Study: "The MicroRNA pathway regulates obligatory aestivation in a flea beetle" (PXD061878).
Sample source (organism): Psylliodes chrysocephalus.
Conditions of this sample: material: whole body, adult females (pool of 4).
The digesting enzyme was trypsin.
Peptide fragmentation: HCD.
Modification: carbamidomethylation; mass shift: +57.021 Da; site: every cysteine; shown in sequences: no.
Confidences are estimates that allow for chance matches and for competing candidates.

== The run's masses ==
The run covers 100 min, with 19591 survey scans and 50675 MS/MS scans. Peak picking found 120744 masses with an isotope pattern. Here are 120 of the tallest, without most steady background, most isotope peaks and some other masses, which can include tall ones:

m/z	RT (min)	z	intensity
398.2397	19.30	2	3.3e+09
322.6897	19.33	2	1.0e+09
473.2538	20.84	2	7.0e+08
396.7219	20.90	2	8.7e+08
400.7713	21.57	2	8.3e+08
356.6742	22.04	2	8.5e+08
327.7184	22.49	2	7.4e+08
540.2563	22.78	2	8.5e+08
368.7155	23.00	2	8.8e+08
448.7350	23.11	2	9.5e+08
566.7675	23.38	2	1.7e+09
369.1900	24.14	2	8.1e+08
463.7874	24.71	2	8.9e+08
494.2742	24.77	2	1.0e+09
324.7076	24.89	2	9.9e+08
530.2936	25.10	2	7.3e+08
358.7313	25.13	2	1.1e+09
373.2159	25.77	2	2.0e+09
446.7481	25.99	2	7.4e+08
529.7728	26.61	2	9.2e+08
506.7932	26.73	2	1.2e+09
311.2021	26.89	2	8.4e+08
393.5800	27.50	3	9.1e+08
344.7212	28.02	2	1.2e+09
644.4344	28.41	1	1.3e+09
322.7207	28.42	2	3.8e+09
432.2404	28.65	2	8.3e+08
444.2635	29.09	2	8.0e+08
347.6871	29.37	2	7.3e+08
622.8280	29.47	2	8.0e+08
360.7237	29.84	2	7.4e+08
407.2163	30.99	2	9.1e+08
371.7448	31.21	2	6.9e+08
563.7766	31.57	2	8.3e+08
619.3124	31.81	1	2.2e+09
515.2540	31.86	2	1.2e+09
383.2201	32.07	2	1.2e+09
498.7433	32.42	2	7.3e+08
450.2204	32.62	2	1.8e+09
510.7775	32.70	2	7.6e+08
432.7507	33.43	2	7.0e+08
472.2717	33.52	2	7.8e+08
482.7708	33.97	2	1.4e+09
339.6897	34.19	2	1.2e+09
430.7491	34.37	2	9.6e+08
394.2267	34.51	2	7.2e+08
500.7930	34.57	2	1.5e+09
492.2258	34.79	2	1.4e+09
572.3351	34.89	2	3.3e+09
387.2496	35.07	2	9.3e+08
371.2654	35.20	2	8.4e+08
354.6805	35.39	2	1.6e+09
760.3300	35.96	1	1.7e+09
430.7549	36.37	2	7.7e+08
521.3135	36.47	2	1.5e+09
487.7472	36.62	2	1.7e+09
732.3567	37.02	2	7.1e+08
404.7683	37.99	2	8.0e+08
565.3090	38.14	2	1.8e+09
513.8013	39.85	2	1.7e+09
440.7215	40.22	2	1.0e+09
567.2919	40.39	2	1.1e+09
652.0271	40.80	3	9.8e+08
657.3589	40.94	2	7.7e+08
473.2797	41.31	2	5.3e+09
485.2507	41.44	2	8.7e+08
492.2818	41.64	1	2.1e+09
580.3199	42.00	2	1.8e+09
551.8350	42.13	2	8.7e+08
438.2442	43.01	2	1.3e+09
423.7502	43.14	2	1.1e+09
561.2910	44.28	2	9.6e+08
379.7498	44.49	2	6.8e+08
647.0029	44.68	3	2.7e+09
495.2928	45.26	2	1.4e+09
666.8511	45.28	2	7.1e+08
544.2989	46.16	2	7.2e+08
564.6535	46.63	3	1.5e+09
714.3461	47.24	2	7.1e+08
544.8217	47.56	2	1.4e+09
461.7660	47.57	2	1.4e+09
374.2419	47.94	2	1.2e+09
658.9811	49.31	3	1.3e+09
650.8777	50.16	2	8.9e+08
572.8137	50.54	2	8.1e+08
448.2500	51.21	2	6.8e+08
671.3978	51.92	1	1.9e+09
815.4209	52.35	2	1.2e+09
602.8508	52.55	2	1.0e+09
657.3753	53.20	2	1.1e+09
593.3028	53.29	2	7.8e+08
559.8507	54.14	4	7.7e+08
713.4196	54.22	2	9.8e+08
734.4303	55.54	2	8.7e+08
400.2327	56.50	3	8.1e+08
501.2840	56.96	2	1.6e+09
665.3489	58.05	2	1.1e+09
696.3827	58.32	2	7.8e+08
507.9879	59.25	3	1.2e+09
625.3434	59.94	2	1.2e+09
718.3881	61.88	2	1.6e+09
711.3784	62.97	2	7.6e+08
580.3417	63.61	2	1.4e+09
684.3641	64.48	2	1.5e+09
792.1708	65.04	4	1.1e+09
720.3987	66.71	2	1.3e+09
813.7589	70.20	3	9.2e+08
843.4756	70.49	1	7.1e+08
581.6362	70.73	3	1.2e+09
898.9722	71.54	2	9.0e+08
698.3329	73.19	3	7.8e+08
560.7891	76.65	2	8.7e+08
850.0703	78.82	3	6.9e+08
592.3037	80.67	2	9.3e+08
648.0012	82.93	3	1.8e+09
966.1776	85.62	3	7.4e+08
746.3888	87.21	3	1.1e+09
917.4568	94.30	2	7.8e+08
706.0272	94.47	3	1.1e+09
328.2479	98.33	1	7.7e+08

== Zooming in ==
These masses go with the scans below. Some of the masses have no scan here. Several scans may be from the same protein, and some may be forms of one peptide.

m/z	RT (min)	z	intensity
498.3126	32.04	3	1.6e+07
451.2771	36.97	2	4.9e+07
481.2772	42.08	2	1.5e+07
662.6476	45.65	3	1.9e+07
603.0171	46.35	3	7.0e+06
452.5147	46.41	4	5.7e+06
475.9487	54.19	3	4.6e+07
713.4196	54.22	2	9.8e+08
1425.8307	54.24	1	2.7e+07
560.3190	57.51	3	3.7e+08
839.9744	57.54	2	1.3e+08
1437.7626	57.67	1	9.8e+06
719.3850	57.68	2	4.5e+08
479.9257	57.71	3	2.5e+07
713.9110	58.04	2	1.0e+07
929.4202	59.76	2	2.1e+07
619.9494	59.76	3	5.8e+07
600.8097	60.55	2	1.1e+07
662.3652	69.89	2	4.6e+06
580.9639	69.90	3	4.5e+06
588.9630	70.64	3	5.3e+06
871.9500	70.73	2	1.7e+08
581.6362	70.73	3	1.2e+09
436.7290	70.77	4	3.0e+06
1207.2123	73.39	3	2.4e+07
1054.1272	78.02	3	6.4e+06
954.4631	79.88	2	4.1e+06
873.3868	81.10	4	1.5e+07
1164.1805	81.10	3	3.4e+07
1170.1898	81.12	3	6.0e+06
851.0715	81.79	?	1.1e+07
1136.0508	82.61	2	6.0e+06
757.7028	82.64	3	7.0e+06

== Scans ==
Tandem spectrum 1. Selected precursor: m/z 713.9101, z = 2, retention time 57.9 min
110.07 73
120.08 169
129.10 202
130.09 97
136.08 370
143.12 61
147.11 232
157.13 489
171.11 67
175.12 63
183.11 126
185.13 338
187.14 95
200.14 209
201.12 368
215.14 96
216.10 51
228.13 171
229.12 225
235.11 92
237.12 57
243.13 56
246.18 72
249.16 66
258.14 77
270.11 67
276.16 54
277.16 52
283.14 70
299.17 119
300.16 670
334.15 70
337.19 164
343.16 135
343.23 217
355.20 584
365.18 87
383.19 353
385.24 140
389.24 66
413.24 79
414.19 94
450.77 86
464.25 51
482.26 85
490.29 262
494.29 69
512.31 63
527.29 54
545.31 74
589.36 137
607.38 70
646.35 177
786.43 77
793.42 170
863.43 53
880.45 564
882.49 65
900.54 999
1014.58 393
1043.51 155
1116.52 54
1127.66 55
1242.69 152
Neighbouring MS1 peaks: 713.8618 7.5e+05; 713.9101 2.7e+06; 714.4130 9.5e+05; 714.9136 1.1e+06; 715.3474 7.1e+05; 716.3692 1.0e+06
Candidates, best first:
1. ALN[Deamidated]LNPTLVTIEK, 0.99
Peak labels: 129.10 (y(1)-H2O), 130.09 (y(1)-NH3), 147.11 (y(1)), 157.13 (a(2)), 185.13 (b(2)), 258.14 (y(2)-H2O), 276.16 (y(2)), 300.16 (b(3)), 343.16 (N[Deamidated]LN internal), 385.24 (a(4)), 389.24 (y(3)), 413.24 (b(4)), 450.77 (y(8)^2), 490.29 (y(4)), 512.31 (PTLVT internal), 589.36 (y(5)), 900.54 (y(8)), 1014.58 (y(9)), 1127.66 (y(10)), 1242.69 (y(11))

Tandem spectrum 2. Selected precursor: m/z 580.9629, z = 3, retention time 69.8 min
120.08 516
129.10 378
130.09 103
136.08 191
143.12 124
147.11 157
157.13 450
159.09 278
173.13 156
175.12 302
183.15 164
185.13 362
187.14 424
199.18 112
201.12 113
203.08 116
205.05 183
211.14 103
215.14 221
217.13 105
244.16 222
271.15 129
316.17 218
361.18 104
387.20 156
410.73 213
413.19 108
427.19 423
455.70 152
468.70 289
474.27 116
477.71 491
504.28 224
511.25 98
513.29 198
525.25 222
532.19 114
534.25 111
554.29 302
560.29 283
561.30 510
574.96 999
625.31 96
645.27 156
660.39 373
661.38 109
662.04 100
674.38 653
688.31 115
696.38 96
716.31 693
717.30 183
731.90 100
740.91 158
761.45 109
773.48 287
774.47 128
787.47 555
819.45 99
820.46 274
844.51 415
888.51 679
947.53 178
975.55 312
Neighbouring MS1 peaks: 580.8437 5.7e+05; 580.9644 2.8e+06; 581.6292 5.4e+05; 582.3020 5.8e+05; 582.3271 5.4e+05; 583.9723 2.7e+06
Candidates, best first:
1. M[Oxidation]MAAE[Dehydrated]LAHTLLSLGER, 0.65
2. MM[Oxidation]AAE[Dehydrated]LAHTLLSLGER, 0.20
3. another sequence or form, 0.15
The peaks do not settle the modification site.
Peak labels for the leading candidate: 157.13 (LA-CO internal), 173.13 (LS-CO internal), 175.12 (y(1)), 185.13 (LA internal), 187.14 (TL-CO internal), 201.12 (LS internal), 203.08 (MA internal), 215.14 (TL internal), 361.18 (y(3)), 427.19 (b(8)^2), 468.70 (b(9)-H2O^2), 474.27 (y(4)), 477.71 (b(9)^2), 504.28 (y(9)-H2O^2), 513.29 (y(9)^2), 525.25 (b(10)-H2O^2), 532.19 (b(5)), 534.25 (b(10)^2), 561.30 (y(5)), 574.96 (prec-H2O^3), 625.31 (b(12)-H2O^2), 645.27 (b(6)), 674.38 (y(6)), 688.31 (a(7)), 696.38 (y(13)^2), 716.31 (b(7)), 731.90 (y(14)^2), 787.47 (y(7)), 888.51 (y(8))

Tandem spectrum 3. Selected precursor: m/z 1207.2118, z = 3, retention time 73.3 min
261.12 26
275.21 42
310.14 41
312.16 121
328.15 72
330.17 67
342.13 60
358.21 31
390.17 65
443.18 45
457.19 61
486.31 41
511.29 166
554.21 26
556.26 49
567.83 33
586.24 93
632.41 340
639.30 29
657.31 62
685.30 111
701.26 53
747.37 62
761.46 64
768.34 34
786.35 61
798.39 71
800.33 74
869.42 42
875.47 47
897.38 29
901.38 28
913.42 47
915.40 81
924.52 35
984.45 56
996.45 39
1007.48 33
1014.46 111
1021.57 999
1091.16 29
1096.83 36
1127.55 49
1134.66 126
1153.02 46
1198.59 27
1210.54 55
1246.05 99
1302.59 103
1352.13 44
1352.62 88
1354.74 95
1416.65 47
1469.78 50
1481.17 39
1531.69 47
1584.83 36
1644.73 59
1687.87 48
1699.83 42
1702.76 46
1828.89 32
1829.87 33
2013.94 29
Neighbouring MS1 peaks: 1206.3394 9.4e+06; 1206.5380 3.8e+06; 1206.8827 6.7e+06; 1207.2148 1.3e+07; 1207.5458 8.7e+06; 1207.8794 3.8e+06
Candidates, best first:
1. LTDPETEEVLADCMGQEDDDGYIPYEPFLKK at M+2, 0.99
Peak labels: 261.12 (PY internal), 275.21 (y(2)), 310.14 (PET-H2O internal), 312.16 (b(3)-H2O), 328.15 (PET internal), 330.17 (b(3)), 342.13 (DPE internal), 358.21 (PFL internal), 390.17 (PYE internal), 443.18 (TDPE internal), 457.19 (PETE internal), 486.31 (PFLK internal), 511.29 (y(8)^2), 556.26 (b(5)), 567.83 (y(9)^2), 586.24 (PETEE internal), 632.41 (y(5)), 639.30 (b(6)-H2O), 657.31 (b(6)), 685.30 (PETEEV internal), 747.37 (PYEPFL internal), 761.46 (y(6)), 768.34 (b(7)-H2O), 786.35 (b(7)), 897.38 (b(8)-H2O), 915.40 (b(8)), 924.52 (y(7)), 996.45 (b(9)-H2O), 1007.48 (y(17)^2), 1014.46 (b(9)), 1021.57 (y(8)), 1096.83 (y(28)^3), 1127.55 (b(10)), 1134.66 (y(9)), 1153.02 (y(19)^2), 1198.59 (b(11)), 1210.54 (y(20)^2), 1246.05 (y(21)^2), 1302.59 (y(22)^2), 1352.13 (y(23)^2), 1352.62 (y(23)^2 13C), 1354.74 (y(11)), 1416.65 (y(24)^2), 1469.78 (y(12)), 1481.17 (y(25)^2), 1531.69 (y(26)^2), 1644.73 (y(28)^2), 1699.83 (y(14)), 1828.89 (y(15)), 2013.94 (y(17))

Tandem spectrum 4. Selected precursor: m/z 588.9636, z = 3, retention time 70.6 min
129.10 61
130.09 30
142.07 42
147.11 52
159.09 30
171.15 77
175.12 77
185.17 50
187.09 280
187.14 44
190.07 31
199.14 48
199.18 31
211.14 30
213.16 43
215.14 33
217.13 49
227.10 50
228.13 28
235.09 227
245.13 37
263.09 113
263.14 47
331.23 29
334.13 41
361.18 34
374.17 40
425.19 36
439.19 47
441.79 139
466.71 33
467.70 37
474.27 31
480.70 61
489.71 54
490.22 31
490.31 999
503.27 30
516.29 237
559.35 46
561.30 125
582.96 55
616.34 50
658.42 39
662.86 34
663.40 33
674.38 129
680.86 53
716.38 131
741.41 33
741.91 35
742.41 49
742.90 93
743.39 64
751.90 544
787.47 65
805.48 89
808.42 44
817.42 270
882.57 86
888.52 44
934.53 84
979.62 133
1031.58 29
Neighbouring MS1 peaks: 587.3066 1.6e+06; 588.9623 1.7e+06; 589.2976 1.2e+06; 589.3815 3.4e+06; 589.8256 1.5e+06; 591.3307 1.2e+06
Candidates, best first:
1. MMAAELAHTLLSLGER with a sodium ion in place of a proton (+21.982 Da); the site is not settled, 0.90
Peak labels: 175.12 (y(1)), 187.14 (TL-CO internal), 215.14 (TL internal), 235.09 (a(2)), 263.09 (b(2)), 334.13 (b(3)), 361.18 (y(3)), 439.19 (b(8)^2), 474.27 (y(4)), 480.70 (b(9)-H2O^2), 489.71 (b(9)^2), 561.30 (y(5)), 582.96 (prec-H2O^3), 674.38 (y(6)), 680.86 (y(12)^2), 716.38 (y(13)^2), 742.90 (y(14)-H2O^2), 743.39 (y(14)-NH3^2), 751.90 (y(14)^2), 787.47 (y(7)), 808.42 (y(15)-H2O^2), 817.42 (y(15)^2), 888.52 (y(8))

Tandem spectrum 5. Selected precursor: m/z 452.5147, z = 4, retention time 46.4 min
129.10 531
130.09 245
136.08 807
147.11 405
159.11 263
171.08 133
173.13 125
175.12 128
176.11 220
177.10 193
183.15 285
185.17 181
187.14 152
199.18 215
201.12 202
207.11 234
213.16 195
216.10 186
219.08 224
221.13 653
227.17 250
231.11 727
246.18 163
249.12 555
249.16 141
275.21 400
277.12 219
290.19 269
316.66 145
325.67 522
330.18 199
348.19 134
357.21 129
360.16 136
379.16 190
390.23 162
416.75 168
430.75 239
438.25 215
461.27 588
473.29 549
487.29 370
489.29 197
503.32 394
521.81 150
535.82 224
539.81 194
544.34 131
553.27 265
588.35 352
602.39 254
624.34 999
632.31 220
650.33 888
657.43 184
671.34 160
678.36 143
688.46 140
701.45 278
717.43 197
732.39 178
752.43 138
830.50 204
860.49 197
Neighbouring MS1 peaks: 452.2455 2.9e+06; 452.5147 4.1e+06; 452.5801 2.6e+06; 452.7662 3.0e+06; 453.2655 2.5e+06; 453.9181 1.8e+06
Candidates, best first:
1. KLKVDEFLPIYSQVK, 0.99
Peak labels: 129.10 (y(1)-H2O), 130.09 (y(1)-NH3), 136.08 (imm. Y), 147.11 (y(1)), 246.18 (y(2)), 357.21 (b(6)^2), 379.16 (YSQ internal), 430.75 (b(7)^2), 461.27 (y(4)), 487.29 (b(8)^2), 535.82 (b(9)^2), 624.34 (y(5)), 860.49 (b(7))
Looks chimeric with: EFTFEVVIDKK/3 at m/z 452.25, with 275.21 (y(2)), 277.12 (b(2)), 390.23 (y(3)), 503.32 (y(4)), 602.39 (y(5)), 830.50 (y(7))

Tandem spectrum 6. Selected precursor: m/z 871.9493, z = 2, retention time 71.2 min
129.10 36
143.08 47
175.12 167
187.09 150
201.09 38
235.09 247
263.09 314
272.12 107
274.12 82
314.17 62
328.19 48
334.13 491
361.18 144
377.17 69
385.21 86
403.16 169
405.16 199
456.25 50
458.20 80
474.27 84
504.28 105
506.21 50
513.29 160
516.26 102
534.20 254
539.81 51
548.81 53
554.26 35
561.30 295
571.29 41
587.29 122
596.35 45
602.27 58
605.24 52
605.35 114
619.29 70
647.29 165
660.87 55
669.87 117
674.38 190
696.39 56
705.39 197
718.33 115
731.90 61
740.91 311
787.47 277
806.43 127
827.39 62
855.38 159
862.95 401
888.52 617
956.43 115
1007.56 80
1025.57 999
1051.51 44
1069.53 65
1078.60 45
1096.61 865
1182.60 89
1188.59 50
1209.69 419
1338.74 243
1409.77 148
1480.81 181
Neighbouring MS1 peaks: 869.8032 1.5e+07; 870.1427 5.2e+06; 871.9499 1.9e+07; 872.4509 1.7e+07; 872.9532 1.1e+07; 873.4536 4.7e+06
Against scan 4, the neutral mass is about 21.98 Da lighter. Shared peaks include that scan's b(3), y(1), y(3), y(4), y(5), y(6), y(7) and y(8). Shifted by that mass, divided by the ion's charge: scan 4's y(12)^2 to 669.87, y(13)^2 to 705.39, y(14)^2 to 740.91, y(15)^2 to 806.43.
Candidates, best first:
1. MMAAELAHTLLSLGER, 0.99
Peak labels: 143.08 (AA internal), 175.12 (y(1)), 201.09 (AE internal), 235.09 (a(2)), 263.09 (b(2)), 272.12 (AAE internal), 274.12 (MAA internal), 314.17 (AEL internal), 334.13 (b(3)), 361.18 (y(3)), 377.17 (a(4)), 385.21 (AAEL internal), 403.16 (MAAE internal), 405.16 (b(4)), 474.27 (y(4)), 504.28 (y(9)-H2O^2), 506.21 (a(5)), 513.29 (y(9)^2), 534.20 (b(5)), 539.81 (y(10)-H2O^2), 548.81 (y(10)^2), 561.30 (y(5)), 596.35 (y(11)-H2O^2), 605.35 (y(11)^2), 619.29 (a(6)), 647.29 (b(6)), 660.87 (y(12)-H2O^2), 669.87 (y(12)^2), 674.38 (y(6)), 696.39 (y(13)-H2O^2), 705.39 (y(13)^2), 718.33 (b(7)), 731.90 (y(14)-H2O^2), 740.91 (y(14)^2), 787.47 (y(7)), 806.43 (y(15)^2), 827.39 (a(8)), 855.38 (b(8)), 862.95 (prec-H2O^2), 888.52 (y(8)), 956.43 (b(9)), 1007.56 (y(9)-H2O), 1025.57 (y(9)), 1051.51 (b(10)-H2O), 1078.60 (y(10)-H2O), 1096.61 (y(10)), 1182.60 (b(11)), 1209.69 (y(11)), 1338.74 (y(12)), 1409.77 (y(13)), 1480.81 (y(14))

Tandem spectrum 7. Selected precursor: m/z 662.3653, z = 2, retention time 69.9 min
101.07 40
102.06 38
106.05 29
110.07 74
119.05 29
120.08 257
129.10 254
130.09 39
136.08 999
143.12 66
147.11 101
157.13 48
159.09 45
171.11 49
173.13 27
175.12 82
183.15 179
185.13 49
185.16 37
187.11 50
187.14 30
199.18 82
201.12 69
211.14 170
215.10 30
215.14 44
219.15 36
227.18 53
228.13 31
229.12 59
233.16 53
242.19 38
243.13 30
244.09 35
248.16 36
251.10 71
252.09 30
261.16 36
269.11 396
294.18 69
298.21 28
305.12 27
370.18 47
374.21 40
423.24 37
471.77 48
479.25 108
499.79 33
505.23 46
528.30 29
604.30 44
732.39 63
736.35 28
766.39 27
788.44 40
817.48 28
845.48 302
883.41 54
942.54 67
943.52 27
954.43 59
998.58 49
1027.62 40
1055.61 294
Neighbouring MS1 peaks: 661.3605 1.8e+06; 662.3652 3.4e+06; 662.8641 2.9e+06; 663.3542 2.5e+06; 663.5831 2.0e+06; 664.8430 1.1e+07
Candidates, best first:
1. LKVDEFLPIYS, 0.98
Peak labels: 102.06 (imm. E), 106.05 (y(1)), 120.08 (imm. F), 136.08 (imm. Y), 183.15 (LP-CO internal), 187.11 (VD-CO internal), 211.14 (LP internal), 215.10 (VD internal), 233.16 (FL-CO internal), 242.19 (b(2)), 251.10 (y(2)-H2O), 261.16 (FL internal), 269.11 (y(2)), 374.21 (PIY internal), 423.24 (b(7)^2), 471.77 (b(8)^2), 479.25 (y(4)), 505.23 (DEFL internal), 528.30 (b(9)^2), 732.39 (b(6)), 817.48 (a(7)), 845.48 (b(7)), 942.54 (b(8)), 1027.62 (a(9)), 1055.61 (b(9))

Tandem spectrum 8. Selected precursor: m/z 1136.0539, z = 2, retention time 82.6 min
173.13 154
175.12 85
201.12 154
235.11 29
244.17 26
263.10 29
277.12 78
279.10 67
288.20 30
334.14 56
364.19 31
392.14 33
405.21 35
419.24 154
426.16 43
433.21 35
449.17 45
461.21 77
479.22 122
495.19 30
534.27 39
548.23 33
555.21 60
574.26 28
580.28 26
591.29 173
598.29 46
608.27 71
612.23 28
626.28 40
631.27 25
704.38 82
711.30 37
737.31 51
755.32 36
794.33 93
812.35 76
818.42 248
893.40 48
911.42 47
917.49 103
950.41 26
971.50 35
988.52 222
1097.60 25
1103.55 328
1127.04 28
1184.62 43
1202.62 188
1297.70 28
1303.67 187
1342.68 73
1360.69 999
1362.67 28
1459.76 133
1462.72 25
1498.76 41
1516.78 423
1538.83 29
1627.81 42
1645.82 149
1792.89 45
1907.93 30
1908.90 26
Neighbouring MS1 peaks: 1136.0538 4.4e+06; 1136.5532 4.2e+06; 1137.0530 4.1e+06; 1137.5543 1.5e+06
Candidates, best first:
1. SIYDFEGVGTVDAVNLGDMLR, 0.99
Peak labels: 173.13 (a(2)), 175.12 (y(1)), 201.12 (b(2)), 235.11 (DF-CO internal), 263.10 (DF internal), 277.12 (FE internal), 279.10 (YD internal), 288.20 (y(2)), 334.14 (FEG internal), 419.24 (y(3)), 433.21 (FEGV internal), 449.17 (DFEG internal), 461.21 (b(4)-H2O), 479.22 (b(4)), 534.27 (y(4)), 555.21 (YDFE internal), 591.29 (y(5)), 598.29 (a(5)), 608.27 (b(5)-H2O), 626.28 (b(5)), 704.38 (y(6)), 737.31 (b(6)-H2O), 755.32 (b(6)), 794.33 (b(7)-H2O), 812.35 (b(7)), 818.42 (y(7)), 893.40 (b(8)-H2O), 911.42 (b(8)), 917.49 (y(8)), 971.50 (y(9)-NH3), 988.52 (y(9)), 1103.55 (y(10)), 1127.04 (prec-H2O^2), 1184.62 (y(11)-H2O), 1202.62 (y(11)), 1303.67 (y(12)), 1342.68 (y(13)-H2O), 1360.69 (y(13)), 1459.76 (y(14)), 1498.76 (y(15)-H2O), 1516.78 (y(15)), 1627.81 (y(16)-H2O), 1645.82 (y(16)), 1792.89 (y(17)), 1907.93 (y(18))

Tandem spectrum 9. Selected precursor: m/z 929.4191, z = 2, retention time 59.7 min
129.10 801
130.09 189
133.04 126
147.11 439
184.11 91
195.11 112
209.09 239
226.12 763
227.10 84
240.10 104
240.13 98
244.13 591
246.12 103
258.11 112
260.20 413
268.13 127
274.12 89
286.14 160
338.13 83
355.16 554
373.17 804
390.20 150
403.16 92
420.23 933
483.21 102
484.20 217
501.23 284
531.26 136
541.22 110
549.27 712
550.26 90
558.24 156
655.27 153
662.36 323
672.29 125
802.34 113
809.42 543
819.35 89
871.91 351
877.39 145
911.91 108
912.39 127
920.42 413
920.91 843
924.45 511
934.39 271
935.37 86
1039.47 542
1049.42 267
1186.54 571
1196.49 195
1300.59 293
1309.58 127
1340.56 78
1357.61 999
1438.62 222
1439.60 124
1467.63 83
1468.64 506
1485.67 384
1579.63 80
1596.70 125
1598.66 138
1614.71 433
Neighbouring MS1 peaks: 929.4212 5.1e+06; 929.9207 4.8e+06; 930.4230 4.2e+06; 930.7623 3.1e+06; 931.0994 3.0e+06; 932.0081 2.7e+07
Candidates, best first:
1. DKEQGNFDDFLECLK, 0.99
Peak labels: 129.10 (y(1)-H2O), 130.09 (y(1)-NH3), 133.04 (imm. C(cam)), 147.11 (y(1)), 226.12 (b(2)-H2O), 227.10 (b(2)-NH3), 240.10 (EQ-H2O internal), 244.13 (b(2)), 258.11 (EQ internal), 260.20 (y(2)), 355.16 (b(3)-H2O), 373.17 (b(3)), 420.23 (y(3)), 484.20 (b(4)-NH3), 501.23 (b(4)), 531.26 (y(4)-H2O), 549.27 (y(4)), 662.36 (y(5)), 672.29 (b(6)), 802.34 (b(7)-NH3), 809.42 (y(6)), 871.91 (y(14)^2), 920.42 (prec-H2O^2), 920.91 (prec-NH3^2), 924.45 (y(7)), 934.39 (b(8)), 1039.47 (y(8)), 1049.42 (b(9)), 1186.54 (y(9)), 1196.49 (b(10)), 1300.59 (y(10)), 1309.58 (b(11)), 1357.61 (y(11)), 1438.62 (b(12)), 1468.64 (y(12)-NH3), 1485.67 (y(12)), 1596.70 (y(13)-H2O), 1614.71 (y(13))

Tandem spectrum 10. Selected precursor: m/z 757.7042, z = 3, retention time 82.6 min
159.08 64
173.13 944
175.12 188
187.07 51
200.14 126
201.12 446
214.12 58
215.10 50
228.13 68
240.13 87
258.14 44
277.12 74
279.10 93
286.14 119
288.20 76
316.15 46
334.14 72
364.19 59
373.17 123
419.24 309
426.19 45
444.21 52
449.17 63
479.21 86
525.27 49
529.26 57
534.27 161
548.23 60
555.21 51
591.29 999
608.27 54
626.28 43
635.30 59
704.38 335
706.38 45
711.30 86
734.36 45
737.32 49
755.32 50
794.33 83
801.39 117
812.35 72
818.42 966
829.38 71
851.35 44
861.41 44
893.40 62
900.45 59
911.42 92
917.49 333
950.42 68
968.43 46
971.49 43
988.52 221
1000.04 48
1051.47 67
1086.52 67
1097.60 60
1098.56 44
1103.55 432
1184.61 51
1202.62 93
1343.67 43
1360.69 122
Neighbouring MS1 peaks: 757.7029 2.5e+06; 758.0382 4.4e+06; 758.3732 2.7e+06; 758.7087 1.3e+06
Same neutral mass as scan 8, at another charge and at about the same time. Recurring here: that scan's y(5), y(6), y(7), y(8), y(9), y(10), y(11) and y(13).
Candidates, best first:
1. SIYDFEGVGTVDAVNLGDMLR, 0.99
Peak labels: 159.08 (GT internal), 173.13 (a(2)), 175.12 (y(1)), 187.07 (EG internal), 200.14 (NL-CO internal), 201.12 (b(2)), 214.12 (VN internal), 215.10 (VD internal), 228.13 (NL internal), 240.13 (VGT-H2O internal), 258.14 (VGT internal), 277.12 (FE internal), 279.10 (YD internal), 286.14 (EGV internal), 288.20 (y(2)), 316.15 (TVD internal), 334.14 (FEG internal), 364.19 (b(3)), 373.17 (GTVD internal), 419.24 (y(3)), 449.17 (DFEG internal), 479.21 (b(4)), 534.27 (y(4)), 555.21 (YDFE internal), 591.29 (y(5)), 608.27 (b(5)-H2O), 626.28 (b(5)), 704.38 (y(6)), 737.32 (b(6)-H2O), 755.32 (b(6)), 794.33 (b(7)-H2O), 801.39 (y(7)-NH3), 812.35 (b(7)), 818.42 (y(7)), 893.40 (b(8)-H2O), 900.45 (y(8)-NH3), 911.42 (b(8)), 917.49 (y(8)), 950.42 (b(9)-H2O), 968.43 (b(9)), 971.49 (y(9)-NH3), 988.52 (y(9)), 1051.47 (b(10)-H2O), 1086.52 (y(10)-NH3), 1103.55 (y(10)), 1184.61 (y(11)-H2O), 1202.62 (y(11)), 1343.67 (y(13)-NH3), 1360.69 (y(13))

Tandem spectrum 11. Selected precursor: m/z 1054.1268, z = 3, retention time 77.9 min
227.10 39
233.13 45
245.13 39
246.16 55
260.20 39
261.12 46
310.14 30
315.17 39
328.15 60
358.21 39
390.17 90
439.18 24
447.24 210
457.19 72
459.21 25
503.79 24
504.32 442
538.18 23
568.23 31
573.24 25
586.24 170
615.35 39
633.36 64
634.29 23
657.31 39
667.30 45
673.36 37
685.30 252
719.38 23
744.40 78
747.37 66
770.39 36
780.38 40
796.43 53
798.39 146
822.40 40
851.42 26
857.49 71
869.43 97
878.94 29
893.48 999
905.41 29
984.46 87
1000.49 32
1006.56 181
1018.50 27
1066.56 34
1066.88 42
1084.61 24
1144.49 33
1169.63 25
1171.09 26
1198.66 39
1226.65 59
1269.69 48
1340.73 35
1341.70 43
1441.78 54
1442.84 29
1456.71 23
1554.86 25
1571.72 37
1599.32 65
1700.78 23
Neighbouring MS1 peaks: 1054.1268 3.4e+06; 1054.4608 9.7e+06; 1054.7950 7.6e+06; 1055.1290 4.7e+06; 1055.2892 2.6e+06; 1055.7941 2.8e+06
Candidates, best first:
1. PETEEVLADCMGQEDDDGYIPYEPFLK, 0.99
Peak labels: 227.10 (b(2)), 233.13 (PY-CO internal), 245.13 (PF internal), 260.20 (y(2)), 261.12 (PY internal), 310.14 (b(3)-H2O), 328.15 (b(3)), 358.21 (PFL internal), 390.17 (PYE internal), 439.18 (b(4)-H2O), 447.24 (y(7)^2), 457.19 (b(4)), 459.21 (TEEV internal), 503.79 (y(8)^2), 504.32 (y(4)), 568.23 (b(5)-H2O), 586.24 (b(5)), 615.35 (y(5)-H2O), 633.36 (y(5)), 634.29 (PYEPF internal), 657.31 (a(6)), 685.30 (b(6)), 747.37 (PYEPFL internal), 770.39 (a(7)), 780.38 (b(7)-H2O), 796.43 (y(6)), 798.39 (b(7)), 851.42 (b(8)-H2O), 869.43 (b(8)), 893.48 (y(7)), 984.46 (b(9)), 1006.56 (y(8)), 1144.49 (b(10)), 1169.63 (y(9)), 1226.65 (y(10)), 1456.71 (y(12)), 1571.72 (y(13)), 1700.78 (y(14))

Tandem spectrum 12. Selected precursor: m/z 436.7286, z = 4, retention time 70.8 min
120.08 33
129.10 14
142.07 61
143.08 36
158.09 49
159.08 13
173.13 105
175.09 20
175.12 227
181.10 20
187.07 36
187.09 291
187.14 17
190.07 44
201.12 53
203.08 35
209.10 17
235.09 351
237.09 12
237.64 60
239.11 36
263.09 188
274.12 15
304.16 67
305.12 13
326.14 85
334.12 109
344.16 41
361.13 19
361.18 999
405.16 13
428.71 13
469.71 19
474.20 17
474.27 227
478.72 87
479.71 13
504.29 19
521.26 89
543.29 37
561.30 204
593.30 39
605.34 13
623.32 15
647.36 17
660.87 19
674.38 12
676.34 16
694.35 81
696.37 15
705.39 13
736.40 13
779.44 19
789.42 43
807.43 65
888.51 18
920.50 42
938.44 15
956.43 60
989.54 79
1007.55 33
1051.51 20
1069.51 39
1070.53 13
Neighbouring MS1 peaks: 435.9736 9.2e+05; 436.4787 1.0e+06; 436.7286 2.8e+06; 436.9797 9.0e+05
Candidates, best first:
1. MMAAELAHTLLSLGER at M+1, 0.99
Peak labels: 143.08 (AA internal), 158.09 (y(1)-NH3), 159.08 (GE-CO internal), 173.13 (LS-CO internal), 175.09 (MA-CO internal), 175.12 (y(1)), 181.10 (y(3)^2), 187.07 (GE internal), 201.12 (LS internal), 203.08 (MA internal), 209.10 (AH internal), 235.09 (a(2)), 237.64 (y(4)^2), 239.11 (HT internal), 263.09 (b(2)), 274.12 (MAA internal), 304.16 (y(2)), 334.12 (b(3)), 344.16 (y(3)-NH3), 361.18 (y(3)), 405.16 (b(4)), 469.71 (b(9)-H2O^2), 474.27 (y(4)), 478.72 (b(9)^2), 504.29 (y(9)-H2O^2), 543.29 (y(5)-H2O), 561.30 (y(5)), 660.87 (y(12)-H2O^2), 674.38 (y(6)), 705.39 (y(13)^2), 888.51 (y(8)), 956.43 (b(9)), 1007.55 (y(9)-H2O), 1051.51 (b(10)-H2O), 1069.51 (b(10))

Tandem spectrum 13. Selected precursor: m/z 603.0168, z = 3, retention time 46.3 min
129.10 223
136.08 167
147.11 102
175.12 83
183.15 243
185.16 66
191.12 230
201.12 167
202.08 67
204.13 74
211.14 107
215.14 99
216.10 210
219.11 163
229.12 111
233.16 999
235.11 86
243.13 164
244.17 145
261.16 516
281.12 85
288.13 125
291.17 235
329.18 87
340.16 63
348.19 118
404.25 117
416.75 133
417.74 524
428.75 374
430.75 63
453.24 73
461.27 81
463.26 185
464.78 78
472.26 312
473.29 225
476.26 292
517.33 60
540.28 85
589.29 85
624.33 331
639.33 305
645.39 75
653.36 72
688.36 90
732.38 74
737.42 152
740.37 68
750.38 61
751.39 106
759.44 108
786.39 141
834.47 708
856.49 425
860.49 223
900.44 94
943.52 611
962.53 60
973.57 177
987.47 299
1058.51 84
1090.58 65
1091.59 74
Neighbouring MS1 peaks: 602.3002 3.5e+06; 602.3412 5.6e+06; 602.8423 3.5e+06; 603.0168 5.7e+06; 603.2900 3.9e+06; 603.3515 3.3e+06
The same neutral mass as scan 5, at another charge and at about the same time. Shared peaks include scan 5's b(7), b(7)^2, y(1), y(4) and y(5).
Candidates, best first:
1. KLKVDEFLPIYSQVK, 0.90
Peak labels: 129.10 (y(1)-H2O), 136.08 (imm. Y), 147.11 (y(1)), 417.74 (y(7)^2), 430.75 (b(7)^2), 461.27 (y(4)), 589.29 (PIYSQ internal), 624.33 (y(5)), 688.36 (PIYSQV internal), 737.42 (y(6)), 834.47 (y(7)), 860.49 (b(7)), 973.57 (b(8))
Looks chimeric with: LFSPNQLISGK/2 at m/z 602.34, with 204.13 (y(2)), 261.16 (b(2)), 291.17 (y(3)), 348.19 (b(3)), 404.25 (y(4)), 517.33 (y(5)), 645.39 (y(6)), 759.44 (y(7)), 856.49 (y(8)), 943.52 (y(9))

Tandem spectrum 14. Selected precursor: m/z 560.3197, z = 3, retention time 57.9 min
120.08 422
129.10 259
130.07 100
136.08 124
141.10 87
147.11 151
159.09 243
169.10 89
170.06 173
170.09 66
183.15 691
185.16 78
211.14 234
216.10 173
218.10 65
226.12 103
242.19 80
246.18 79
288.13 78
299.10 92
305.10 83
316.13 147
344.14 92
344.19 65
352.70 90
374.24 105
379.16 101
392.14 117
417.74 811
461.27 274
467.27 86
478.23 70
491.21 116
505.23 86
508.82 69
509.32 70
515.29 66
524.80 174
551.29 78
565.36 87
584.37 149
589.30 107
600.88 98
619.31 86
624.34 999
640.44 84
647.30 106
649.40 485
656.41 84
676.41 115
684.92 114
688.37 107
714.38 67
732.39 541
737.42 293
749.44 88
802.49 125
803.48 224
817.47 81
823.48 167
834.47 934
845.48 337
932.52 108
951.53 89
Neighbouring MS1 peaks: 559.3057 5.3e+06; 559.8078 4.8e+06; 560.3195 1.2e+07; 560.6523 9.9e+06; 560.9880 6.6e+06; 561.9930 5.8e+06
Relative to scan 13, this peptide measures about 128.09 Da lighter. Recurring here: that scan's y(1), y(4), y(5), y(6), y(7) and y(7)^2. Moved by the same mass: that scan's b(7) to 732.39 (b(6) here), b(8) to 845.48 (b(7) here).
Candidates, best first:
1. LKVDEFLPIYSQVK, 0.99
Peak labels: 120.08 (imm. F), 129.10 (y(1)-H2O), 136.08 (imm. Y), 147.11 (y(1)), 183.15 (LP-CO internal), 211.14 (LP internal), 242.19 (b(2)), 246.18 (y(2)), 344.14 (VDE internal), 374.24 (y(3)), 379.16 (YSQ internal), 392.14 (DEF internal), 417.74 (y(7)^2), 461.27 (y(4)), 478.23 (YSQV internal), 491.21 (VDEF internal), 505.23 (DEFL internal), 589.30 (PIYSQ internal), 624.34 (y(5)), 688.37 (PIYSQV internal), 714.38 (b(6)-H2O), 732.39 (b(6)), 737.42 (y(6)), 834.47 (y(7)), 845.48 (b(7))

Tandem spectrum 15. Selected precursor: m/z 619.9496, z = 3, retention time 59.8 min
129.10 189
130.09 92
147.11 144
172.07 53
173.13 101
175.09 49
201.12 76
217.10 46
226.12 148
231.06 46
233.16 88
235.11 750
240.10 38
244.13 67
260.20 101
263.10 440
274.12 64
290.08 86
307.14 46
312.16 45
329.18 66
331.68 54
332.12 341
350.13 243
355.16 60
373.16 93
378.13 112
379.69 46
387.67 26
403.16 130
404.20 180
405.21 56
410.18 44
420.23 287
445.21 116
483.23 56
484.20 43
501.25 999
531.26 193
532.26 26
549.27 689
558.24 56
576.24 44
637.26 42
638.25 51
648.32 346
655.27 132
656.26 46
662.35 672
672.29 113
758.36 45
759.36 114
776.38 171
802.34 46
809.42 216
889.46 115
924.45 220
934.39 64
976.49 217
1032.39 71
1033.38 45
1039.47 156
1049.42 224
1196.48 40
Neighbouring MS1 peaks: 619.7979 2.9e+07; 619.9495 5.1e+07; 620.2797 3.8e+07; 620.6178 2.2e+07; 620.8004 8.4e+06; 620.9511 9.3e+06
Same neutral mass as scan 9, at another charge and at about the same time. The peaks in common include that scan's y(1), y(2), y(3), y(4), y(5), y(6), y(7) and y(8).
Candidates, best first:
1. DKEQGNFDDFLECLK, 0.99
Peak labels: 129.10 (y(1)-H2O), 130.09 (y(1)-NH3), 147.11 (y(1)), 172.07 (GN internal), 226.12 (b(2)-H2O), 231.06 (DD internal), 244.13 (b(2)), 260.20 (y(2)), 274.12 (CL internal), 290.08 (EC internal), 331.68 (y(5)^2), 355.16 (b(3)-H2O), 378.13 (FDD internal), 403.16 (LEC internal), 410.18 (b(7)^2), 420.23 (y(3)), 484.20 (b(4)-NH3), 531.26 (y(4)-H2O), 549.27 (y(4)), 655.27 (b(6)-NH3), 662.35 (y(5)), 672.29 (b(6)), 802.34 (b(7)-NH3), 809.42 (y(6)), 924.45 (y(7)), 934.39 (b(8)), 1032.39 (b(9)-NH3), 1039.47 (y(8)), 1049.42 (b(9)), 1196.48 (b(10))
Looks chimeric with: DFSLQFPPCK/2 at m/z 619.80, with 263.10 (b(2)), 307.14 (y(2)), 350.13 (b(3)), 404.20 (y(3)), 501.25 (y(4)), 648.32 (y(5)), 776.38 (y(6)), 889.46 (y(7)), 976.49 (y(8))

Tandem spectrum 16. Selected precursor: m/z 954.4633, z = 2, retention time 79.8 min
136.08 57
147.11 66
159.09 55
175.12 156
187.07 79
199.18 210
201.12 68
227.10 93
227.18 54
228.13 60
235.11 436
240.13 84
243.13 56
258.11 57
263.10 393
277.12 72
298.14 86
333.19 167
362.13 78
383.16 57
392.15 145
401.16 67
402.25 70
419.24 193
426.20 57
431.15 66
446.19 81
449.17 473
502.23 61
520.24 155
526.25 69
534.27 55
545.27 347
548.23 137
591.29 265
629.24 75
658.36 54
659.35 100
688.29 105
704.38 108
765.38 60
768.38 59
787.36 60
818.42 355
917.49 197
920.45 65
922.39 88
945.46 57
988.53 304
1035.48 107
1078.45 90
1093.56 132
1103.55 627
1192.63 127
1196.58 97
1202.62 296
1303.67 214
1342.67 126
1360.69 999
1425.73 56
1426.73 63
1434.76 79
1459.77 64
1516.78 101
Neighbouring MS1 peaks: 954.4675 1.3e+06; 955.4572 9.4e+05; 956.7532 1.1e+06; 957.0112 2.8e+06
Relative to scan 10, this peptide measures about 363.18 Da lighter. Recurring here: scan 10's y(5), y(6), y(7), y(8), y(9), y(10), y(11) and y(13). Moved by the same mass: that scan's b(5) to 263.10 (b(2) here), b(6) to 392.15 (b(3) here), b(7) to 449.17 (b(4) here), b(8) to 548.23 (b(5) here).
Candidates, best first:
1. DFEGVGTVDAVNLGDMLR, 0.99
Peak labels: 175.12 (y(1)), 187.07 (EG internal), 201.12 (TV internal), 228.13 (NL internal), 235.11 (a(2)), 263.10 (b(2)), 277.12 (FE internal), 392.15 (b(3)), 419.24 (y(3)), 431.15 (b(4)-H2O), 449.17 (b(4)), 520.24 (a(5)), 534.27 (y(4)), 548.23 (b(5)), 591.29 (y(5)), 688.29 (b(7)-H2O), 704.38 (y(6)), 787.36 (b(8)-H2O), 818.42 (y(7)), 917.49 (y(8)), 945.46 (prec-H2O^2), 988.53 (y(9)), 1103.55 (y(10)), 1202.62 (y(11)), 1303.67 (y(12)), 1342.67 (y(13)-H2O), 1360.69 (y(13)), 1459.77 (y(14)), 1516.78 (y(15))

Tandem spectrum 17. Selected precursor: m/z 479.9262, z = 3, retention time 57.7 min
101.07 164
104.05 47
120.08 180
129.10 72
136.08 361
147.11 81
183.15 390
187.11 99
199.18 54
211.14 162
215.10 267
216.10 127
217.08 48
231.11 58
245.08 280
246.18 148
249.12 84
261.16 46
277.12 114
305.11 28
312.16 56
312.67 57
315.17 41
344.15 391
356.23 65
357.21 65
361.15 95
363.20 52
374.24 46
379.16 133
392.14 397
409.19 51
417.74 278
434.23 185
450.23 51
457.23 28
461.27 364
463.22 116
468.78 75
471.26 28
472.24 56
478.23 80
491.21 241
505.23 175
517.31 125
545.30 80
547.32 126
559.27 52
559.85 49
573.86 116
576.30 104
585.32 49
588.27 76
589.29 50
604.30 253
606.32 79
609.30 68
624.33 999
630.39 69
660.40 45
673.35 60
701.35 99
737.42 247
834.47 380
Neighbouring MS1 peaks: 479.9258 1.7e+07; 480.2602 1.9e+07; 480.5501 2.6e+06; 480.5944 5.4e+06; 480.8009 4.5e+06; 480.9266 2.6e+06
Against scan 14, the neutral mass is about 241.18 Da lighter. Recurring here: scan 14's y(1), y(2), y(3), y(4), y(5), y(6), y(7) and y(7)^2. Shifted by that mass: that scan's b(6) to 491.21 (b(4) here), b(7) to 604.30 (b(5) here).
Candidates, best first:
1. VDEFLPIYSQVK, 0.99
Peak labels: 101.07 (imm. Q), 120.08 (imm. F), 129.10 (y(1)-H2O), 136.08 (imm. Y), 147.11 (y(1)), 183.15 (LP-CO internal), 187.11 (a(2)), 211.14 (LP internal), 215.10 (b(2)), 216.10 (SQ internal), 217.08 (DE-CO internal), 245.08 (DE internal), 246.18 (y(2)), 249.12 (EF-CO internal), 261.16 (FL internal), 277.12 (EF internal), 312.67 (y(5)^2), 315.17 (SQV internal), 344.15 (b(3)), 356.23 (y(3)-H2O), 357.21 (y(3)-NH3), 361.15 (YSQ-H2O internal), 374.24 (y(3)), 379.16 (YSQ internal), 392.14 (DEF internal), 417.74 (y(7)^2), 461.27 (y(4)), 463.22 (a(4)), 478.23 (YSQV internal), 491.21 (b(4)), 505.23 (DEFL internal), 576.30 (a(5)), 604.30 (b(5)), 606.32 (y(5)-H2O), 624.33 (y(5)), 673.35 (a(6)), 701.35 (b(6)), 737.42 (y(6)), 834.47 (y(7))

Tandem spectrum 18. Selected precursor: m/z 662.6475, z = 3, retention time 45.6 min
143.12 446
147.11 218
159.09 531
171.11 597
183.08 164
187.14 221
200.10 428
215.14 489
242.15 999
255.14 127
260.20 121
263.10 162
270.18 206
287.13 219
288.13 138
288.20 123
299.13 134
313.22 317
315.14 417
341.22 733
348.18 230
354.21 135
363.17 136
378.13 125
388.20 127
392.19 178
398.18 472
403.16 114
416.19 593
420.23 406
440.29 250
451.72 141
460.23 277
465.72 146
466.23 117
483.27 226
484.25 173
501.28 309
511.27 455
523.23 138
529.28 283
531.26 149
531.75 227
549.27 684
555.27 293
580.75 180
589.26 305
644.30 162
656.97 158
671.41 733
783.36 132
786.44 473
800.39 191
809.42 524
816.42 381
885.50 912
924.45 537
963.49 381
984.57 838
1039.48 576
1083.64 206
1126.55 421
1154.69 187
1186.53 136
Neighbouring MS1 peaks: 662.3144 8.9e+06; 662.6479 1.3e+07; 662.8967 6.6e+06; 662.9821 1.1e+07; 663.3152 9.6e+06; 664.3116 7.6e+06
Against scan 15, the neutral mass is about 128.09 Da heavier. The peaks in common include that scan's y(1), y(2), y(3), y(4), y(6), y(7) and y(8). Moved by the same mass: scan 15's b(6) to 800.39 (b(7) here).
Candidates, best first:
1. KDKEQGNFDDFLECLK, 0.99
Peak labels: 147.11 (y(1)), 260.20 (y(2)), 354.21 (b(3)-H2O), 378.13 (FDD internal), 392.19 (b(7)-NH3^2), 420.23 (y(3)), 465.72 (b(8)-NH3^2), 523.23 (b(9)-NH3^2), 531.26 (y(4)-H2O), 531.75 (b(9)^2), 549.27 (y(4)), 580.75 (b(10)-NH3^2), 589.26 (b(10)^2), 656.97 (prec-NH3^3), 783.36 (b(7)-NH3), 800.39 (b(7)), 809.42 (y(6)), 924.45 (y(7)), 1039.48 (y(8)), 1186.53 (y(9))
Looks chimeric with: AQYFGELNDLR/2 at m/z 663.33, with 200.10 (b(2)), 288.20 (y(2)), 363.17 (b(3)), 816.42 (y(7)), 963.49 (y(8)), 1126.55 (y(9))

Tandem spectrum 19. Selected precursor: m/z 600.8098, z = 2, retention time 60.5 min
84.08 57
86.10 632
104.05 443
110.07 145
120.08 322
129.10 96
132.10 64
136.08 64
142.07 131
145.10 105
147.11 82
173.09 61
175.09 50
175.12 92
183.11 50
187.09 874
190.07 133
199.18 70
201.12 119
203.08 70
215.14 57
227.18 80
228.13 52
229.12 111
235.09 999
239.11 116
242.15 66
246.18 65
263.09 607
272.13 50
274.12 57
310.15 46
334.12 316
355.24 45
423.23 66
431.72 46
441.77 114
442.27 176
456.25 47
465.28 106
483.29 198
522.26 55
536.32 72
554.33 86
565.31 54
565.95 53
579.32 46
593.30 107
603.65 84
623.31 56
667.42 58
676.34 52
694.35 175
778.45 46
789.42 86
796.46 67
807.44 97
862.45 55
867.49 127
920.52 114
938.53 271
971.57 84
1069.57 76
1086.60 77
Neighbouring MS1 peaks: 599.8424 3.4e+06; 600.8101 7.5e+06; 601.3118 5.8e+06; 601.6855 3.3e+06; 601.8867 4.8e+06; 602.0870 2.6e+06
Compared with scan 6, this peptide measures about 542.28 Da lighter. The peaks in common include that scan's b(2) and b(3). Moved by the same mass: scan 6's y(6) to 132.10 (y(1) here), y(9) to 483.29 (y(4) here), y(10) to 554.33 (y(5) here), y(11) to 667.42 (y(6) here), y(12) to 796.46 (y(7) here).
Candidates, best first:
1. MMAAELAHTLL, 0.99
Peak labels: 86.10 (imm. L/I), 104.05 (imm. M), 110.07 (imm. H), 132.10 (y(1)), 175.09 (MA-CO internal), 203.08 (MA internal), 215.14 (TL internal), 227.18 (y(2)-H2O), 235.09 (a(2)), 239.11 (HT internal), 263.09 (b(2)), 272.13 (AAE internal), 274.12 (MAA internal), 310.15 (AHT internal), 334.12 (b(3)), 423.23 (LAHT internal), 465.28 (y(4)-H2O), 483.29 (y(4)), 536.32 (y(5)-H2O), 554.33 (y(5)), 667.42 (y(6)), 778.45 (y(7)-H2O), 796.46 (y(7)), 867.49 (y(8)), 920.52 (y(9)-H2O), 938.53 (y(9)), 1069.57 (y(10))

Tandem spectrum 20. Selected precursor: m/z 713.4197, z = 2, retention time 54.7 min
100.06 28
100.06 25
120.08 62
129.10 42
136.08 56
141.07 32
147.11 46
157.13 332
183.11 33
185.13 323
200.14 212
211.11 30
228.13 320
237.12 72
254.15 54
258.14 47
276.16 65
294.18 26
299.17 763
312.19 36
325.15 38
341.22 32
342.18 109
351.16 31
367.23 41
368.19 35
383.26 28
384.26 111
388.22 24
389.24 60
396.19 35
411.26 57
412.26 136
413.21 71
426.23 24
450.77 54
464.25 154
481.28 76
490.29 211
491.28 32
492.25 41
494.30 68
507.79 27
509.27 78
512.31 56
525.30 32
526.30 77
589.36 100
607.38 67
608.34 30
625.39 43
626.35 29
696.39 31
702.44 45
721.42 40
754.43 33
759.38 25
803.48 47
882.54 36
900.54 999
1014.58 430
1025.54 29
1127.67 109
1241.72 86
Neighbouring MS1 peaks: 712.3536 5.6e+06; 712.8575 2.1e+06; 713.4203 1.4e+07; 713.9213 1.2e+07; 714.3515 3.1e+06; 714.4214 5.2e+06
Against scan 1, this peptide measures about 0.98 Da lighter. Recurring here: scan 1's y(2), y(3), y(4), y(5), y(8), y(8)^2, y(9) and y(10). Shifted by that mass: scan 1's b(3) to 299.17, b(4) to 412.26, y(11) to 1241.72.
Candidates, best first:
1. ALNLNPTLVTIEK, 0.99
Peak labels: 129.10 (y(1)-H2O), 147.11 (y(1)), 157.13 (a(2)), 185.13 (b(2)), 200.14 (LN-CO internal), 228.13 (LN internal), 258.14 (y(2)-H2O), 276.16 (y(2)), 294.18 (PTL-H2O internal), 299.17 (b(3)), 312.19 (PTL internal), 341.22 (LNL internal), 342.18 (NLN internal), 384.26 (a(4)), 389.24 (y(3)), 411.26 (PTLV internal), 412.26 (b(4)), 426.23 (LNPT internal), 450.77 (y(8)^2), 490.29 (y(4)), 507.79 (y(9)^2), 509.27 (b(5)-NH3), 512.31 (PTLVT internal), 526.30 (b(5)), 589.36 (y(5)), 625.39 (PTLVTI internal), 702.44 (y(6)), 803.48 (y(7)), 882.54 (y(8)-H2O), 900.54 (y(8)), 1014.58 (y(9)), 1127.67 (y(10)), 1241.72 (y(11))

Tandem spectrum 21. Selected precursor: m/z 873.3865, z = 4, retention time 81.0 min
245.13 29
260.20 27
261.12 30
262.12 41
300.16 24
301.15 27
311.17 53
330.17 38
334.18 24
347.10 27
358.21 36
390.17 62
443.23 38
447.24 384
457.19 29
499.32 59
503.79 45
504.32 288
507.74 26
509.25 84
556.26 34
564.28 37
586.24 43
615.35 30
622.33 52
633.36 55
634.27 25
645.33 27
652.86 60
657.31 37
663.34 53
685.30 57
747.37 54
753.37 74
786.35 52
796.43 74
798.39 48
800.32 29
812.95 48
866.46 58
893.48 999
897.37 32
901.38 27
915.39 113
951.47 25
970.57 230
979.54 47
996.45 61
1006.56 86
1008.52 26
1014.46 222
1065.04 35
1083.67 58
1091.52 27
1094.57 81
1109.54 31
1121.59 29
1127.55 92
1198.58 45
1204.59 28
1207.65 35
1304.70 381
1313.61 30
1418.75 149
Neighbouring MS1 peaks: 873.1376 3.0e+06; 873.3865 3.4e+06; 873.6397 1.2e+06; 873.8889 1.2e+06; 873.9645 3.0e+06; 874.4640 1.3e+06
Candidates, best first:
1. LTDPETEEVLADCMGQEDDDGYIPYEPFLK at M+1, 0.98
Peak labels: 245.13 (PF internal), 260.20 (y(2)), 261.12 (PY internal), 300.16 (LAD internal), 330.17 (b(3)), 334.18 (GYI internal), 347.10 (ADC internal), 358.21 (PFL internal), 390.17 (PYE internal), 447.24 (y(7)^2), 457.19 (PETE internal), 503.79 (y(8)^2), 504.32 (y(4)), 556.26 (b(5)), 586.24 (PETEE internal), 615.35 (y(5)-H2O), 633.36 (y(5)), 657.31 (b(6)), 685.30 (PETEEV internal), 747.37 (PYEPFL internal), 786.35 (b(7)), 796.43 (y(6)), 893.48 (y(7)), 915.39 (b(8)), 996.45 (b(9)-H2O), 1006.56 (y(8)), 1014.46 (b(9)), 1109.54 (b(10)-H2O), 1127.55 (b(10)), 1198.58 (b(11)), 1313.61 (b(12))

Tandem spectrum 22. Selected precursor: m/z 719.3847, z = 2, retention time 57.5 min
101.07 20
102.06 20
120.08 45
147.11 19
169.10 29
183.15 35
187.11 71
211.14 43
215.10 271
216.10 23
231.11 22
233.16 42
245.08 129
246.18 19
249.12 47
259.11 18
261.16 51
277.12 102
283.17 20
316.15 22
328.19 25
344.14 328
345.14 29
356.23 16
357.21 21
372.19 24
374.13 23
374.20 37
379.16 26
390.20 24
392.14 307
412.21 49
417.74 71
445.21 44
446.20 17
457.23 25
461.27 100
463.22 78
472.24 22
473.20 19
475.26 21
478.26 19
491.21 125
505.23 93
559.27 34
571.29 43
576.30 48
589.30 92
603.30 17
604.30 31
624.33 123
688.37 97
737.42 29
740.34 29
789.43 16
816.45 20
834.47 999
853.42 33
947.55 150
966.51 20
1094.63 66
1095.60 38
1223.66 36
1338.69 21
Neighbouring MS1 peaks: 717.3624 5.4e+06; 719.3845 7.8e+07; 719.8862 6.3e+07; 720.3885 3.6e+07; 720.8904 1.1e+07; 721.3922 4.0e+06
The same neutral mass as scan 17, at another charge and at about the same time. The peaks in common include scan 17's b(5), y(1), y(2), y(4), y(5), y(6), y(7) and y(7)^2.
Candidates, best first:
1. VDEFLPIYSQVK, 0.99
Peak labels: 101.07 (imm. Q), 102.06 (imm. E), 120.08 (imm. F), 147.11 (y(1)), 183.15 (LP-CO internal), 187.11 (a(2)), 211.14 (LP internal), 215.10 (b(2)), 233.16 (FL-CO internal), 245.08 (DE internal), 246.18 (y(2)), 249.12 (EF-CO internal), 259.11 (EF-H2O internal), 261.16 (FL internal), 277.12 (EF internal), 316.15 (a(3)), 344.14 (b(3)), 356.23 (y(3)-H2O), 357.21 (y(3)-NH3), 372.19 (EFL-H2O internal), 374.13 (DEF-H2O internal), 379.16 (YSQ internal), 390.20 (EFL internal), 392.14 (DEF internal), 417.74 (y(7)^2), 461.27 (y(4)), 463.22 (a(4)), 473.20 (b(4)-H2O), 491.21 (b(4)), 505.23 (DEFL internal), 576.30 (a(5)), 589.30 (PIYSQ internal), 604.30 (b(5)), 624.33 (y(5)), 688.37 (PIYSQV internal), 737.42 (y(6)), 834.47 (y(7)), 947.55 (y(8)), 1094.63 (y(9)), 1223.66 (y(10)), 1338.69 (y(11))
Looks chimeric with: LTQELLM[Oxidation]SLSMR/2 at m/z 719.38, with 472.24 (b(4)), 740.34 (y(6)), 853.42 (y(7)), 966.51 (y(8))

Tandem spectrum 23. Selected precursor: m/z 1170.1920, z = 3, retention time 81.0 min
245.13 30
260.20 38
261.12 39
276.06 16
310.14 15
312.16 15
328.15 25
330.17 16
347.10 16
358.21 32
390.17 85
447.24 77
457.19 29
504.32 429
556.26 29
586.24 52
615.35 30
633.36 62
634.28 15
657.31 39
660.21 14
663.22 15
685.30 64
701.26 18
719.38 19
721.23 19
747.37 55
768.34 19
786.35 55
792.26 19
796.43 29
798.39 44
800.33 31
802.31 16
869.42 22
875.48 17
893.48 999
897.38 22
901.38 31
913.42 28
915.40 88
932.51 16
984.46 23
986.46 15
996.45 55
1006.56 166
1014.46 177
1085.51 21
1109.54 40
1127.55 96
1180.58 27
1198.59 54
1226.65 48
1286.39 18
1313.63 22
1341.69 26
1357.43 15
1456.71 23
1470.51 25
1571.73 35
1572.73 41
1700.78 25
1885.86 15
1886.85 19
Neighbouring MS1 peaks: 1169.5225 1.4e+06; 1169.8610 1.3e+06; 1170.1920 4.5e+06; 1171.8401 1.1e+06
Candidates, best first:
1. LTDPETEEVLADCM[Oxidation]GQEDDDGYIPYEPFLK at M+3, 0.90
Peak labels: 245.13 (PF internal), 260.20 (y(2)), 261.12 (PY internal), 276.06 (DC internal), 310.14 (PET-H2O internal), 312.16 (b(3)-H2O), 328.15 (PET internal), 330.17 (b(3)), 347.10 (ADC internal), 358.21 (PFL internal), 390.17 (PYE internal), 447.24 (y(7)^2), 457.19 (PETE internal), 504.32 (y(4)), 556.26 (b(5)), 586.24 (PETEE internal), 615.35 (y(5)-H2O), 633.36 (y(5)), 634.28 (PYEPF internal), 657.31 (b(6)), 685.30 (PETEEV internal), 747.37 (PYEPFL internal), 768.34 (b(7)-H2O), 786.35 (b(7)), 796.43 (y(6)), 875.48 (y(7)-H2O), 893.48 (y(7)), 897.38 (b(8)-H2O), 915.40 (b(8)), 996.45 (b(9)-H2O), 1006.56 (y(8)), 1014.46 (b(9)), 1109.54 (b(10)-H2O), 1127.55 (b(10)), 1180.58 (b(11)-H2O), 1198.59 (b(11)), 1226.65 (y(10)), 1313.63 (b(12)), 1456.71 (y(12)), 1571.73 (y(13)), 1572.73 (y(13) 13C), 1700.78 (y(14)), 1885.86 (y(16))

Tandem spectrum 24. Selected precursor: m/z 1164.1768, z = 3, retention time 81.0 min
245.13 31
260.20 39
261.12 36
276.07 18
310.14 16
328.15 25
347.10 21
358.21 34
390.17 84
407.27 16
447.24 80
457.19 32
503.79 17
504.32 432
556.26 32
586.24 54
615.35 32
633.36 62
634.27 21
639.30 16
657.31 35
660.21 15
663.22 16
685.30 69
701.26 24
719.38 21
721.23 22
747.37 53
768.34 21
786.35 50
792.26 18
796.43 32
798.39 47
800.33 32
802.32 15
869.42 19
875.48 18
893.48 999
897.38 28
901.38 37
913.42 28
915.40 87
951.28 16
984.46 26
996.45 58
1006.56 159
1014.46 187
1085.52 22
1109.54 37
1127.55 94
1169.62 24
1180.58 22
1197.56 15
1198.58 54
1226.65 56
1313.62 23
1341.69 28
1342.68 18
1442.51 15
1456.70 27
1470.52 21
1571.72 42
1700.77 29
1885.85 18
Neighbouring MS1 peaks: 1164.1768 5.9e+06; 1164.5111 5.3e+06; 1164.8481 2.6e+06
Candidates, best first:
1. LTDPETEEVLADCMGQEDDDGYIPYEPFLK at M+1, 0.98
Peak labels: 245.13 (PF internal), 260.20 (y(2)), 261.12 (PY internal), 276.07 (DC internal), 310.14 (PET-H2O internal), 328.15 (PET internal), 347.10 (ADC internal), 358.21 (PFL internal), 390.17 (PYE internal), 407.27 (y(3)), 447.24 (y(7)^2), 457.19 (PETE internal), 503.79 (y(8)^2), 504.32 (y(4)), 556.26 (b(5)), 586.24 (PETEE internal), 615.35 (y(5)-H2O), 633.36 (y(5)), 639.30 (b(6)-H2O), 657.31 (b(6)), 685.30 (PETEEV internal), 747.37 (PYEPFL internal), 768.34 (b(7)-H2O), 786.35 (b(7)), 796.43 (y(6)), 893.48 (y(7)), 897.38 (b(8)-H2O), 915.40 (b(8)), 996.45 (b(9)-H2O), 1006.56 (y(8)), 1014.46 (b(9)), 1109.54 (b(10)-H2O), 1127.55 (b(10)), 1169.62 (y(9)), 1180.58 (b(11)-H2O), 1198.58 (b(11)), 1226.65 (y(10)), 1313.62 (b(12)), 1456.70 (y(12)), 1571.72 (y(13)), 1700.77 (y(14)), 1885.85 (y(16))

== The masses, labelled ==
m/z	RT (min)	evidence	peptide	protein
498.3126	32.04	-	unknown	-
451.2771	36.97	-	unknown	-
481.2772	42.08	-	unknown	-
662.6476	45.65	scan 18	KDKEQGNFDDFLECLK	Myosin light chain alkali (A0A9P0GK47)
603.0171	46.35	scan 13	KLKVDEFLPIYSQVK	Myosin light chain alkali (A0A9P0GK47)
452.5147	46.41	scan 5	KLKVDEFLPIYSQVK	Myosin light chain alkali (A0A9P0GK47)
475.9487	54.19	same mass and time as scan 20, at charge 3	ALNLNPTLVTIEK	Myosin light chain alkali (A0A9P0GK47)
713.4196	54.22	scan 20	ALNLNPTLVTIEK	Myosin light chain alkali (A0A9P0GK47)
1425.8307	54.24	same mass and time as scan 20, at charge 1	ALNLNPTLVTIEK	Myosin light chain alkali (A0A9P0GK47)
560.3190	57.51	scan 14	LKVDEFLPIYSQVK	Myosin light chain alkali (A0A9P0GK47)
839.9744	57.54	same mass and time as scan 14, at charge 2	LKVDEFLPIYSQVK	Myosin light chain alkali (A0A9P0GK47)
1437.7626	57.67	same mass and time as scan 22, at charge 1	VDEFLPIYSQVK	Myosin light chain alkali (A0A9P0GK47)
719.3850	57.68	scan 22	VDEFLPIYSQVK	Myosin light chain alkali (A0A9P0GK47)
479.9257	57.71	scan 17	VDEFLPIYSQVK	Myosin light chain alkali (A0A9P0GK47)
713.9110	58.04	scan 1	ALN[Deamidated]LNPTLVTIEK	Myosin light chain alkali (A0A9P0GK47)
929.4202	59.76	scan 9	DKEQGNFDDFLECLK	Myosin light chain alkali (A0A9P0GK47)
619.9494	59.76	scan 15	DKEQGNFDDFLECLK	Myosin light chain alkali (A0A9P0GK47)
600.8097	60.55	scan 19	MMAAELAHTLL	Myosin light chain alkali (A0A9P0GK47)
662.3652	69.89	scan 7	LKVDEFLPIYS	Myosin light chain alkali (A0A9P0GK47)
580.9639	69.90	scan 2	M[Oxidation]MAAE[Dehydrated]LAHTLLSLGER (site uncertain)	Myosin light chain alkali (A0A9P0GK47)
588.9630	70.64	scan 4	MMAAELAHTLLSLGER, carrying a sodium ion in place of a proton (+21.982 Da) at an undetermined site	Myosin light chain alkali (A0A9P0GK47)
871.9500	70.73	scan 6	MMAAELAHTLLSLGER	Myosin light chain alkali (A0A9P0GK47)
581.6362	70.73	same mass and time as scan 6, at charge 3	MMAAELAHTLLSLGER	Myosin light chain alkali (A0A9P0GK47)
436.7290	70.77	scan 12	MMAAELAHTLLSLGER at M+1	Myosin light chain alkali (A0A9P0GK47)
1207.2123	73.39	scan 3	LTDPETEEVLADCMGQEDDDGYIPYEPFLKK at M+2	Myosin light chain alkali (A0A9P0GK47)
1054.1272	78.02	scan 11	PETEEVLADCMGQEDDDGYIPYEPFLK	Myosin light chain alkali (A0A9P0GK47)
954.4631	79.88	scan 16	DFEGVGTVDAVNLGDMLR	Myosin light chain alkali (A0A9P0GK47)
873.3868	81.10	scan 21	LTDPETEEVLADCMGQEDDDGYIPYEPFLK at M+1	Myosin light chain alkali (A0A9P0GK47)
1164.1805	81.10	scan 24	LTDPETEEVLADCMGQEDDDGYIPYEPFLK at M+1	Myosin light chain alkali (A0A9P0GK47)
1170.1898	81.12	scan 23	LTDPETEEVLADCM[Oxidation]GQEDDDGYIPYEPFLK at M+3	Myosin light chain alkali (A0A9P0GK47)
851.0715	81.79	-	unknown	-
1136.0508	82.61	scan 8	SIYDFEGVGTVDAVNLGDMLR	Myosin light chain alkali (A0A9P0GK47)
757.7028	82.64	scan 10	SIYDFEGVGTVDAVNLGDMLR	Myosin light chain alkali (A0A9P0GK47)

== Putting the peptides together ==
- Scans 1, 2, 3, 4, 5, 6, 7, 8, 9, 10, 11, 12, 13, 14, 15, 16, 17, 18, 19, 20, 21, 22, 23 and 24: 14 peptides of Myosin light chain alkali (PSYICH_LOCUS12988, A0A9P0GK47). These scans cover residues 17-50, 61-91 and 101-147 of its 150 residues.